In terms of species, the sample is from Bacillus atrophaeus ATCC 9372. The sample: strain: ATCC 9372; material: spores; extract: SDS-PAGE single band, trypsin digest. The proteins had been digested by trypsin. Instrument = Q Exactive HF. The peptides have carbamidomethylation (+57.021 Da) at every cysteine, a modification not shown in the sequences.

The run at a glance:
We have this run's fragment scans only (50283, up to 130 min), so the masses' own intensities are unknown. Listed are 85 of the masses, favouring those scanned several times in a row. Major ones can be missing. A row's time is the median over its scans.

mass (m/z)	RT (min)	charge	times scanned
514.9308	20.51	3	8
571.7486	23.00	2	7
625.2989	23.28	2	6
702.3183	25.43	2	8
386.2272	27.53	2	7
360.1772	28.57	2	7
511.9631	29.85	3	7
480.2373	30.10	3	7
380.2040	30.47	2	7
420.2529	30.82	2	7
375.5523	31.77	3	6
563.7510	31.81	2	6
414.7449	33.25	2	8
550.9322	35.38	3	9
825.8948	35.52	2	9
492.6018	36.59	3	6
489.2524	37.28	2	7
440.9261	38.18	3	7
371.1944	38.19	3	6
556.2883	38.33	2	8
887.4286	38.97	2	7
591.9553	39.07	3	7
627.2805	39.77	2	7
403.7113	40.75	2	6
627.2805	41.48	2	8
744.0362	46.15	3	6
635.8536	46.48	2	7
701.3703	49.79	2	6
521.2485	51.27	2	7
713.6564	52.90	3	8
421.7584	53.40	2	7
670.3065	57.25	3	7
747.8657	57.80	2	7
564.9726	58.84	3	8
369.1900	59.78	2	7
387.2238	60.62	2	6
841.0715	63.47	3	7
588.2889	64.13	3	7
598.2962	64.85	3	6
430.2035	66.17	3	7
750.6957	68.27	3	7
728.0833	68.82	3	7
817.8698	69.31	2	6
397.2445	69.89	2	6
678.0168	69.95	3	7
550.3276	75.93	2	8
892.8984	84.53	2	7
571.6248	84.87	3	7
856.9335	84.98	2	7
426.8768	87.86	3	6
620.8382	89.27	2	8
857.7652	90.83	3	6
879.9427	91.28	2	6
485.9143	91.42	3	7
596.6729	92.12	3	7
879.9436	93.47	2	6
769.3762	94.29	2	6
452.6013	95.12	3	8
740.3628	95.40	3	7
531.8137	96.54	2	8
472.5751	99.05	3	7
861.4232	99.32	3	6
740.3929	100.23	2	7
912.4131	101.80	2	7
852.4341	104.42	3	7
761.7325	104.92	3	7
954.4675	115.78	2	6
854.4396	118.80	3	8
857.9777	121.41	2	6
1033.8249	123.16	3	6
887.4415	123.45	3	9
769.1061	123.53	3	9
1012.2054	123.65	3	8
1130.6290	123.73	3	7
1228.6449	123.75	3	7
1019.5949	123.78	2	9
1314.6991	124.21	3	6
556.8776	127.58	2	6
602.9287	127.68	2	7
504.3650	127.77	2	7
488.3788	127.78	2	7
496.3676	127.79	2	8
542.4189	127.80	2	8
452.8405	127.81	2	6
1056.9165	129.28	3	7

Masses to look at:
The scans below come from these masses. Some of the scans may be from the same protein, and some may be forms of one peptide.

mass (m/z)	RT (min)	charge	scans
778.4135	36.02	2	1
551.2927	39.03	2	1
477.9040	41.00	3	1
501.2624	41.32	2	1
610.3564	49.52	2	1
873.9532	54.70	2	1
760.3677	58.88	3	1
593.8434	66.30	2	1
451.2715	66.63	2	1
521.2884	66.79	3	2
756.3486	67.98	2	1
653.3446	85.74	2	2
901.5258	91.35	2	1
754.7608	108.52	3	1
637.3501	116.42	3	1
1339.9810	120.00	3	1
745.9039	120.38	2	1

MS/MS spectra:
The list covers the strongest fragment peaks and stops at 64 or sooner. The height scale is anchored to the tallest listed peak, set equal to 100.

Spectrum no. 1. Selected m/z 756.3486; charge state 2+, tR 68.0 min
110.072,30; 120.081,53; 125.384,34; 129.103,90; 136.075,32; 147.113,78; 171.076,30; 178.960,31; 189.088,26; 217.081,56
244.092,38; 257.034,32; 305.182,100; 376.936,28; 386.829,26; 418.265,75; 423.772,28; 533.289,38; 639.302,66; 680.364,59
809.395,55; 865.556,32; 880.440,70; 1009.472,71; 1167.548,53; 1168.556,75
Ions assigned:
305.182 y3
129.103 y1-H2O
147.113 y1
1168.556 y11 M+1
418.265 y4
1009.472 y9
880.440 y8
639.302 y12-H2O^2+
680.364 y6
217.081 b2
809.395 y7
1167.548 y11
120.081 imm F
244.092 DQ internal
533.289 y5
189.088 a2
Sequence: TDQGTEAEFDISAK (prob. 99%)

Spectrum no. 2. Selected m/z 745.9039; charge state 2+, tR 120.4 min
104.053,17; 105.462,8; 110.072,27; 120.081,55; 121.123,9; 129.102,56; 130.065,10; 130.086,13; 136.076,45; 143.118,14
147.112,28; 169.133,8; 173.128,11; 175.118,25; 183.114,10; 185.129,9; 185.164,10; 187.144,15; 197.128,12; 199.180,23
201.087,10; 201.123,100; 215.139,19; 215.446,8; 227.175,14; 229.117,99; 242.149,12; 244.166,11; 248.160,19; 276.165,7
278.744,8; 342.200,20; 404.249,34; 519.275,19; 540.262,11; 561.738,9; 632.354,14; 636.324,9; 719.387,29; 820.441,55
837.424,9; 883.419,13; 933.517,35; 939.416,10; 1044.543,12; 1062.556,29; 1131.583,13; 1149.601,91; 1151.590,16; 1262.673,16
Ions assigned:
201.123 a2
229.117 b2
1149.601 y11
129.102 y1-H2O
820.441 y8
933.517 y9
404.249 y4
719.387 y7
1062.556 y10
147.112 y1
199.180 LI-CO internal
342.200 b3
215.139 LT internal
519.275 y5
248.160 y2
1262.673 y12
187.144 LT-CO internal
227.175 LI internal
632.354 y6
1131.583 y11-H2O
130.086 y1-NH3
1044.543 y10-H2O
197.128 LT-H2O internal
540.262 b5-H2O
Sequence: DLISELTSLDGVTK (prob. 99%)

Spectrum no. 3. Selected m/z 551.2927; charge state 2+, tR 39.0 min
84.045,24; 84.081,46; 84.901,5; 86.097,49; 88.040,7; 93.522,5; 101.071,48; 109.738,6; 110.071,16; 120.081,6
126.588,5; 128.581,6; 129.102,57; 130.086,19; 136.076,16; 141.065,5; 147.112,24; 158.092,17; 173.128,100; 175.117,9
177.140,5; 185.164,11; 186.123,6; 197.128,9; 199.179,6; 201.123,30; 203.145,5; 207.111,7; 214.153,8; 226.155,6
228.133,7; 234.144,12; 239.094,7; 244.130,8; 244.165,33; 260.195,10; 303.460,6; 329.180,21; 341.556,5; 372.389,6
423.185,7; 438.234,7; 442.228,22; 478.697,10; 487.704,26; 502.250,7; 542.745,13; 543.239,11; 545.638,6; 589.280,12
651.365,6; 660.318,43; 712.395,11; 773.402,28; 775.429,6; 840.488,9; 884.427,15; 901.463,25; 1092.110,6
Ions assigned:
173.128 a2
129.102 y1-H2O
86.097 imm L/I
101.071 imm Q
84.081 imm K-NH3
660.318 y6
244.165 y2
201.123 b2
773.402 y7
901.463 y8
84.045 imm E-H2O
147.112 y1
442.228 y8-H2O^2+
329.180 b3
130.086 y1-NH3
884.427 y8-NH3
589.280 y5
502.250 y4
228.133 VQ internal
226.155 y2-H2O
Sequence: TVQIASEEPK (prob. 99%)

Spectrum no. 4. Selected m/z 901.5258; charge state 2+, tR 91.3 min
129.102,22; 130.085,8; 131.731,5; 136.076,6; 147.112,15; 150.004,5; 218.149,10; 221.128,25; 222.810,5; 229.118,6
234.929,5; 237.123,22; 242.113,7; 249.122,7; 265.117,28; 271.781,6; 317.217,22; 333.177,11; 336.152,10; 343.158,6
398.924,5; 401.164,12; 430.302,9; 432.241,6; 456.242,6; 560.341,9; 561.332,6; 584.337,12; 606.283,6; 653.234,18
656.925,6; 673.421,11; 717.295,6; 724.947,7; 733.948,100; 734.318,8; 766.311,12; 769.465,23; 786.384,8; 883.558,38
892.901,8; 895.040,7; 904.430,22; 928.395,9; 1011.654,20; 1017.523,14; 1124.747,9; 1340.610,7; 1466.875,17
Ions assigned:
733.948 y15^2+
883.558 y9
265.117 b2
769.465 y16^2+
237.123 a2
129.102 y1-H2O
317.217 y3
1011.654 y10
1466.875 y15
147.112 y1
584.337 PGSTIK internal
673.421 y7
336.152 b3
430.302 y4
1124.747 y11
130.085 y1-NH3
724.947 y15-H2O^2+
242.113 PGS internal
136.076 imm Y
456.242 PGSTI internal
343.158 PGST internal
Sequence: TYAPGSTIKPITAAIGLK (prob. 99%)

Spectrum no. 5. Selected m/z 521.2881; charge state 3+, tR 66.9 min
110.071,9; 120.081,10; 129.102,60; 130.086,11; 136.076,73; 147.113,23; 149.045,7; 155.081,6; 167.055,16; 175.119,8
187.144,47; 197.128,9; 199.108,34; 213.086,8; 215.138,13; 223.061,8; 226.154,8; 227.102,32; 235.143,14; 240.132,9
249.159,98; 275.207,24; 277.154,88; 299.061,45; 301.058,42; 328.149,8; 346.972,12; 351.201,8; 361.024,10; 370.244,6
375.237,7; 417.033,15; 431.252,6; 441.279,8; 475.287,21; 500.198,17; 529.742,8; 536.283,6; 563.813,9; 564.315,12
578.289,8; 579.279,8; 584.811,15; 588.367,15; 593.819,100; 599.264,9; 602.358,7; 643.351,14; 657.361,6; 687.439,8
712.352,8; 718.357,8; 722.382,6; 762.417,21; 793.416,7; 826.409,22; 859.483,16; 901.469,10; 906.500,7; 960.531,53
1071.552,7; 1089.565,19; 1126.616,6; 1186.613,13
Ions assigned:
593.819 y11^2+
249.159 a2
277.154 b2
136.076 imm Y
129.102 y1-H2O
960.531 y9
199.108 PE-CO internal
227.102 PE internal
275.207 y2
147.113 y1
475.287 y4
1089.565 y10
500.198 PETGD internal
859.483 y8
588.367 y5
584.811 y11-H2O^2+
643.351 y12^2+
1186.613 y11
130.086 y1-NH3
197.128 VP internal
599.264 PETGDV internal
328.149 PET internal
687.439 y6
1071.552 y10-H2O
536.283 y10-H2O^2+
Sequence: IYVPETGDVIAEKK (prob. 99%)

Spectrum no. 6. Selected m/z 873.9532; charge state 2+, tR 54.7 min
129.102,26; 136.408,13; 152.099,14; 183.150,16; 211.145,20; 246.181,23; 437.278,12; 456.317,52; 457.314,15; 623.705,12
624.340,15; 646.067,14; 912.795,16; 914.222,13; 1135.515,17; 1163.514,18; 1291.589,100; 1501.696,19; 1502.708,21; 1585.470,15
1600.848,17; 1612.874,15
Ions assigned:
1291.589 b12
456.317 y4
129.102 a2
246.181 y2
211.145 PI internal
183.150 PI-CO internal
624.340 y11^2+
Sequence: GVVEDERGSAYQPIVK (prob. 90%)

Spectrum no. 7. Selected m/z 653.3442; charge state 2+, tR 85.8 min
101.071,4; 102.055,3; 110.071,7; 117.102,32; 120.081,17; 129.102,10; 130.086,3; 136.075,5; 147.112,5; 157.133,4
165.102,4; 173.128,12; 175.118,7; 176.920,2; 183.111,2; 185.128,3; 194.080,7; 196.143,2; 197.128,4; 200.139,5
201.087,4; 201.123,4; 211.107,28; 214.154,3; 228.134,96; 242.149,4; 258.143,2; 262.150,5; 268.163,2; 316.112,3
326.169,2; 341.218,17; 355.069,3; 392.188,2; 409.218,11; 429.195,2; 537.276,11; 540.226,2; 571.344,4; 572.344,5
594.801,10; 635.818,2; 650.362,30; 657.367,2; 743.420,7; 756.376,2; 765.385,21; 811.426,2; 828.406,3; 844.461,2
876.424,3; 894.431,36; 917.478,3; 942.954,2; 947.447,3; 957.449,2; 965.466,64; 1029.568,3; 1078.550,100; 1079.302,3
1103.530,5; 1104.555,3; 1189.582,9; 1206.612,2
Ions assigned:
1078.550 y9
228.134 b2
965.466 y8
894.431 y7
650.362 y5
211.107 b2-NH3
765.385 y6
341.218 b3
120.081 imm F
409.218 y3
537.276 y4
594.801 y10-H2O^2+
1189.582 y10-NH3
175.118 y1
262.150 y2
200.139 a2
242.149 QL internal
157.133 LA-CO internal
101.071 imm Q
201.087 AE internal
185.128 LA internal
876.424 y7-H2O
214.154 QL-CO internal
102.055 imm E
316.112 AED internal
947.447 y8-H2O
1206.612 y10
429.195 LAED internal
392.188 y3-NH3
Sequence: VQLAEDLQFSR (prob. 99%)

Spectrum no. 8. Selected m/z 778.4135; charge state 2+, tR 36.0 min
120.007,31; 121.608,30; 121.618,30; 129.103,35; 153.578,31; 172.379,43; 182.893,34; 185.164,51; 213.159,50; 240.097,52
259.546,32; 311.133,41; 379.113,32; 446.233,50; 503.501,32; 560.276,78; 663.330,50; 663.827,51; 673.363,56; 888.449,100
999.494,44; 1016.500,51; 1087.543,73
Ions assigned:
888.449 y8
560.276 y5
1087.543 y10
673.363 y6
1016.500 y9
185.164 a2
663.827 y12-H2O^2+ M+1
446.233 y4
663.330 y12-H2O^2+
213.159 b2
129.103 y1-H2O
Sequence: LVQQAQSQLNGQNK (prob. 99%)

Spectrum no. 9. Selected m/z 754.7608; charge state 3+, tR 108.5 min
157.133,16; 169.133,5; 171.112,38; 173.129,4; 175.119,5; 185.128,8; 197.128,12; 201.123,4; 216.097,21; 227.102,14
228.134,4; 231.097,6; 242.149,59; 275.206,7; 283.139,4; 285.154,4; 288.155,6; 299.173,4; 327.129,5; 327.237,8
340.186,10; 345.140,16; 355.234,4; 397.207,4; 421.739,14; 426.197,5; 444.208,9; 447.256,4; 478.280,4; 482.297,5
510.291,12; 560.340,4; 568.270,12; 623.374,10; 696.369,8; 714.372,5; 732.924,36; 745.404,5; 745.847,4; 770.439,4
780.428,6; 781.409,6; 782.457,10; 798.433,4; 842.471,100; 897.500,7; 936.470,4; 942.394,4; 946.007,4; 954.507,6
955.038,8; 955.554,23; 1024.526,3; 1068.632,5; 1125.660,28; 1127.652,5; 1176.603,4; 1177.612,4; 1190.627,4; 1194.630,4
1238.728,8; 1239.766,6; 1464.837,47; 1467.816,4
Ions assigned:
842.471 y8
242.149 b3
1464.837 y14
171.112 b2
732.924 y14^2+
1125.660 y11
955.554 y9
216.097 NT internal
157.133 LA-CO internal
345.140 NTE internal
421.739 y8^2+
227.102 PE internal
197.128 VP internal
568.270 PGQLGD internal
510.291 PEIGI internal
340.186 PEI internal
782.457 y15^2+
623.374 PEIGII internal
444.208 NTEV internal
185.128 LA internal
327.237 a4
275.206 y2
897.500 y17^2+
780.428 b8-H2O
231.097 TE internal
781.409 b8-NH3
327.129 NTE-H2O internal
169.133 VP-CO internal
1068.632 y10
397.207 PEIG internal
1177.612 b12-NH3
283.139 PGQ internal
1194.630 b12
770.439 a8
355.234 b4
228.134 IN internal
946.007 y18-NH3^2+
798.433 b8
447.256 y4
478.280 y9^2+
299.173 AIN internal
560.340 y5
1024.526 b10
Sequence: GLAINTEVPEIGIIPGQLGDKK (prob. 99%)

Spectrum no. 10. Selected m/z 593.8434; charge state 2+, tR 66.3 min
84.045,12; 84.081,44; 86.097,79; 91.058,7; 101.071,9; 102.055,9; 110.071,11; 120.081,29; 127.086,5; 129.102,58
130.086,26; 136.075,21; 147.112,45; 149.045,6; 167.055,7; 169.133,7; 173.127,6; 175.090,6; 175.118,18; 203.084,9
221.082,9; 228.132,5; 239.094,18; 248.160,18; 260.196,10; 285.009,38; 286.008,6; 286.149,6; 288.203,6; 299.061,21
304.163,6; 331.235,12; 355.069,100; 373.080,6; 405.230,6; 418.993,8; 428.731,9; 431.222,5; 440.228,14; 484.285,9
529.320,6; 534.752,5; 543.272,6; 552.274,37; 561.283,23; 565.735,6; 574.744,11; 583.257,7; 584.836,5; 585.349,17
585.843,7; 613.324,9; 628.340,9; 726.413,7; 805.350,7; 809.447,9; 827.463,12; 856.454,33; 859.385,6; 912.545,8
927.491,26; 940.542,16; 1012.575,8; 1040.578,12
Ions assigned:
86.097 imm L/I
129.102 y1-H2O
147.112 y1
84.081 imm K-NH3
856.454 b8
927.491 b9
130.086 y1-NH3
84.045 imm E-H2O
1040.578 b10
331.235 y3
260.196 y2
102.055 a1
428.731 b8^2+
628.340 b6
1012.575 a10
529.320 y10^2+
286.149 b2
584.836 prec-H2O^2+
Sequence: ERLSAAIDALK (prob. 99%)

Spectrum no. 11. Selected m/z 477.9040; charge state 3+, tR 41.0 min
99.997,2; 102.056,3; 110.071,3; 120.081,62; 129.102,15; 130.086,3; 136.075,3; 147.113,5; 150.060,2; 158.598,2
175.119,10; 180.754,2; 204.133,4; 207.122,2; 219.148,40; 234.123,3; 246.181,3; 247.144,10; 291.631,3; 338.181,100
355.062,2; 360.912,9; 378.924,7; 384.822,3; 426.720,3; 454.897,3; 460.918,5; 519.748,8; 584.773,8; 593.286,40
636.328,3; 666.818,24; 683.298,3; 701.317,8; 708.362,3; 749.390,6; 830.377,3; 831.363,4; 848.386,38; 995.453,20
Ions assigned:
338.181 y2
120.081 imm F
219.148 a2
593.286 y9^2+
666.818 y10^2+
247.144 b2
175.119 y1
519.748 y8^2+
584.773 y9-NH3^2+
136.075 imm Y
102.056 imm E
426.720 y6^2+
Sequence: VFFGERDKDYR (prob. 99%)

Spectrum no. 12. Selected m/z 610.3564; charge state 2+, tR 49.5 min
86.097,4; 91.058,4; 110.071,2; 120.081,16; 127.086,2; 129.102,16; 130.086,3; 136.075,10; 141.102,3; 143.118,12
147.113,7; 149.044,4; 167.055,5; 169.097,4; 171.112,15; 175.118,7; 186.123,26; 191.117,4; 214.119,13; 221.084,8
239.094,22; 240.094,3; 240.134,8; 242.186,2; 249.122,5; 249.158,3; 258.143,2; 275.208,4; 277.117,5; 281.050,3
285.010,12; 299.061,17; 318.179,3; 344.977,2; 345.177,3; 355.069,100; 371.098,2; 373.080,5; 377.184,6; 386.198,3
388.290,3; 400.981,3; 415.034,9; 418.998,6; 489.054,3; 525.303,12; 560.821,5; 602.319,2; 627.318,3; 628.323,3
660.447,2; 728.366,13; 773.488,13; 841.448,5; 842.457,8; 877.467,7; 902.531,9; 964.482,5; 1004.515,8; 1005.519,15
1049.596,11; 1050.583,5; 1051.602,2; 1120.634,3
Ions assigned:
120.081 imm F
129.102 y1-H2O
171.112 b2
773.488 y7
525.303 y9^2+
143.118 a2
1049.596 y9
902.531 y8
147.113 y1
560.821 y10^2+
86.097 imm L/I
275.208 y2
1120.634 y10
388.290 y3
130.086 y1-NH3
318.179 b3
Sequence: VAFENTAVLKK (prob. 99%)
Probable second peptide in the scan: NVYLTSLHDR (2+), giving y1 175.118, b2 214.119, b3 377.184, y5 627.318, y6 728.366, y7 841.448, y8 1004.515

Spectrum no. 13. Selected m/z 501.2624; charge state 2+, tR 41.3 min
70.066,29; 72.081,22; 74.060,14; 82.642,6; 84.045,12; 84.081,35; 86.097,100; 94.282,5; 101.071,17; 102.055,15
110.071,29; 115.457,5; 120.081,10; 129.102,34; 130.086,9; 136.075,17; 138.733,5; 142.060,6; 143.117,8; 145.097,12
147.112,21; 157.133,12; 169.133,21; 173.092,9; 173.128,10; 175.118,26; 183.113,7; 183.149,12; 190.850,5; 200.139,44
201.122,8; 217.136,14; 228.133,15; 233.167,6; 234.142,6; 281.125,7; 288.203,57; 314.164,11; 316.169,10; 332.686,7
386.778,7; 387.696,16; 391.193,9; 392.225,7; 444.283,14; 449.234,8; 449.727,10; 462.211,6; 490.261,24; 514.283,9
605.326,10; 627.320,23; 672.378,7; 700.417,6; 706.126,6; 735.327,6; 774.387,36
Ions assigned:
86.097 imm L/I
200.139 a2
774.387 y6
110.071 imm H
175.118 y1
490.261 y4
627.320 y5
72.081 imm V
387.696 y6^2+
228.133 b2
102.055 imm E
84.045 imm E-H2O
314.164 y5^2+
120.081 imm F
391.193 y3
Sequence: NIFHVSER (prob. 99%)

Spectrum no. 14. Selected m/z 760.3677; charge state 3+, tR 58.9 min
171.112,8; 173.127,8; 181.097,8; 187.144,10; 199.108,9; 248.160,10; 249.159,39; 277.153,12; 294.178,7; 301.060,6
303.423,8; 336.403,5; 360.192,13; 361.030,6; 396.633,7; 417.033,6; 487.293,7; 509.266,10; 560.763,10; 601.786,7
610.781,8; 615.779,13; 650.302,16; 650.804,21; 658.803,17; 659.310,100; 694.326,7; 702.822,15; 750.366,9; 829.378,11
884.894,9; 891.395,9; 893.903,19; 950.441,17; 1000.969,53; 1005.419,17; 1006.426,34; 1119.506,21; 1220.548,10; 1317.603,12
Ions assigned: none made
Sequence: unidentified

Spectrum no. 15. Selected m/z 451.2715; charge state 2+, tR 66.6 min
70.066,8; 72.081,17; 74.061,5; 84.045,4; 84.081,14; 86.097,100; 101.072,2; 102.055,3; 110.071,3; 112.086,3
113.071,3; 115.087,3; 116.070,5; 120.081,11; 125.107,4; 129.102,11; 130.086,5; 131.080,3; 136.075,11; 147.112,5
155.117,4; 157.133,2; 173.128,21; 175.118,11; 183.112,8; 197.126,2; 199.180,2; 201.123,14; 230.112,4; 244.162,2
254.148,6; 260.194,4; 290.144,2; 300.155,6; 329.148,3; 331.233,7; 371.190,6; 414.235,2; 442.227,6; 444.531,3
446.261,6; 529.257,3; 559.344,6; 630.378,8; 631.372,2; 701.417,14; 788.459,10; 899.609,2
Against scan 10, the neutral mass is about 285.14 Da lighter. The peaks in common include that scan's y1, y2 and y3.
Ions assigned:
86.097 imm L/I
173.128 a2
701.417 y7
201.123 b2
84.081 imm K-NH3
129.102 y1-H2O
788.459 y8
183.112 b2-H2O
630.378 y6
331.233 y3
254.148 b3-H2O
371.190 AAID internal
559.344 y5
300.155 AID internal
446.261 y4
130.086 y1-NH3
147.112 y1
260.194 y2
230.112 SAA internal
244.162 a3
Sequence: LSAAIDALK (prob. 99%)

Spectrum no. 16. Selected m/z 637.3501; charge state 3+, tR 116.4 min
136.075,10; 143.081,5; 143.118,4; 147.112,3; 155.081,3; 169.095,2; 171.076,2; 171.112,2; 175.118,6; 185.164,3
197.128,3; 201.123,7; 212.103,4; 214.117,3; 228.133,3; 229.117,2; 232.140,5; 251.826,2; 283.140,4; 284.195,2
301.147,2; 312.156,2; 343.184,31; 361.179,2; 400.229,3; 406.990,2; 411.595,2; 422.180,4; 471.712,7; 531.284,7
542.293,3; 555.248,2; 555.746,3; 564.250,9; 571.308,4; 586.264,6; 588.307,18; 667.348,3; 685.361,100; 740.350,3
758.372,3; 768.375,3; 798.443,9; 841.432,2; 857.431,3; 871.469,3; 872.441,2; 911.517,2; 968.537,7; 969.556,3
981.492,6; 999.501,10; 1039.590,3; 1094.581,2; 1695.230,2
Ions assigned:
685.361 y7
343.184 y7^2+
588.307 y6
999.501 b12
798.443 y8
531.284 y5
201.123 LS internal
968.537 y10
981.492 b12-H2O
175.118 y1
232.140 y2
143.081 b2
212.103 PGG internal
283.140 b4-H2O
143.118 GL-CO internal
155.081 PG internal
1039.590 y11
740.350 b9-H2O
871.469 b10
667.348 y7-H2O
758.372 b9
214.117 b3
542.293 b7
228.133 GGL internal
911.517 y9
1094.581 b13-H2O
361.179 y3
284.195 GLL internal
171.112 GL internal
301.147 b4
Sequence: AAASAGLSELAGLLPGGLEGR (prob. 99%)

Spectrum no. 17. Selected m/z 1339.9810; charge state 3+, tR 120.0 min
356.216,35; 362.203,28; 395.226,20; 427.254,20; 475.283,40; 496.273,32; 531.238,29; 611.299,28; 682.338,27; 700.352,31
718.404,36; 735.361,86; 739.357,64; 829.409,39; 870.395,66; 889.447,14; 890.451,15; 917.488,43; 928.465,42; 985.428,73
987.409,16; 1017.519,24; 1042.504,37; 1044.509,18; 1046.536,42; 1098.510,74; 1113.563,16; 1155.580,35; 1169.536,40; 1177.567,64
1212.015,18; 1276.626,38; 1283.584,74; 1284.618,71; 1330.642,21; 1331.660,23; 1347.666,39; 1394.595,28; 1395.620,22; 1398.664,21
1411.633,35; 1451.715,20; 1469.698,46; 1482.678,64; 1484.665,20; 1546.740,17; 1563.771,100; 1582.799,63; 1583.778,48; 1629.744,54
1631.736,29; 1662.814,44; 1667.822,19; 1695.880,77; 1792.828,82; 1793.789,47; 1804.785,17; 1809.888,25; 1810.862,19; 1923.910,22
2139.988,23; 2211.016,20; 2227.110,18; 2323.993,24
Ions assigned:
735.361 b13^2+
1792.828 y16
1695.880 b15
1283.584 y12
1098.510 y10
985.428 y9
1284.618 b11
870.395 y8
739.357 y7
1482.678 y14
1582.799 b14
1629.744 y15
1469.698 b13
928.465 b8
1169.536 y11
829.409 b7
1042.504 b9
1411.633 y13
1155.580 b10
496.273 y4
700.352 b6
1394.595 y13-NH3
611.299 y5
682.338 y6
1398.664 b12
395.226 y3
1451.715 b13-H2O
1113.563 b20^2+
890.451 b16-NH3^2+
Sequence: VSERLDEVNLENALITSDNIYFAQNALDMGADTFTK (prob. 99%)

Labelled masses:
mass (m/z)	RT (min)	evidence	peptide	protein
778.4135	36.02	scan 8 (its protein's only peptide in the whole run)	LVQQAQSQLNGQNK	SspD (A0ABM5LVD0) (rests on one peptide)
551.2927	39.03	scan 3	TVQIASEEPK	serine-type D-Ala-D-Ala carboxypeptidase (A0ABN3ZKG2)
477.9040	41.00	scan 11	VFFGERDKDYR	Oxidoreductase (A0ABM5M4I1)
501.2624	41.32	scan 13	NIFHVSER	ABC membrane transporter (ATP-binding protein) required for cytochrome bd function (A0ABM5M2H7)
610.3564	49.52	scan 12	VAFENTAVLKK	serine-type D-Ala-D-Ala carboxypeptidase (A0ABN3ZKG2)
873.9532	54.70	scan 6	GVVEDERGSAYQPIVK	serine-type D-Ala-D-Ala carboxypeptidase (A0ABN3ZKG2)
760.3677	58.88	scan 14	unknown	-
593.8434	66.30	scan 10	ERLSAAIDALK	Oxidoreductase (A0ABM5M4I1)
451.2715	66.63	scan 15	LSAAIDALK	Oxidoreductase (A0ABM5M4I1)
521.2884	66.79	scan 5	IYVPETGDVIAEKK	serine-type D-Ala-D-Ala carboxypeptidase (A0ABN3ZKG2)
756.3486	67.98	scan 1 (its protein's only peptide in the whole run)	TDQGTEAEFDISAK	PepSY domain-containing protein (A0ABM5LVD8) (rests on one peptide)
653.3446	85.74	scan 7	VQLAEDLQFSR	Oxidoreductase (A0ABM5M4I1)
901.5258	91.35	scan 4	TYAPGSTIKPITAAIGLK	serine-type D-Ala-D-Ala carboxypeptidase (A0ABN3ZKG2)
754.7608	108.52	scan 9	GLAINTEVPEIGIIPGQLGDKK	serine-type D-Ala-D-Ala carboxypeptidase (A0ABN3ZKG2)
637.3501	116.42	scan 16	AAASAGLSELAGLLPGGLEGR	ABC membrane transporter (ATP-binding protein) required for cytochrome bd function (A0ABM5M2H7)
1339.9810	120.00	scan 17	VSERLDEVNLENALITSDNIYFAQNALDMGADTFTK	serine-type D-Ala-D-Ala carboxypeptidase (A0ABN3ZKG2)
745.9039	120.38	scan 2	DLISELTSLDGVTK	serine-type D-Ala-D-Ala carboxypeptidase (A0ABN3ZKG2)

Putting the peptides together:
- Scans 2, 3, 4, 5, 6, 9, 12 and 17: 8 peptides of serine-type D-Ala-D-Ala carboxypeptidase (BATR1942_20790, A0ABN3ZKG2). These scans cover residues 107-117, 144-153, 164-185, 229-242, 306-319, 400-417, 448-483 and 581-596 of its 662 residues.
- Scans 7, 10, 11 and 15: 4 peptides of Oxidoreductase (BATR1942_20795, A0ABM5M4I1). These scans cover residues 4-14, 217-227 and 269-279 of its 300 residues.
- Scans 13 and 16: 2 peptides of ABC membrane transporter (ATP-binding protein) required for cytochrome bd function (BATR1942_17335, A0ABM5M2H7). These scans cover residues 217-224 and 436-456 of its 567 residues.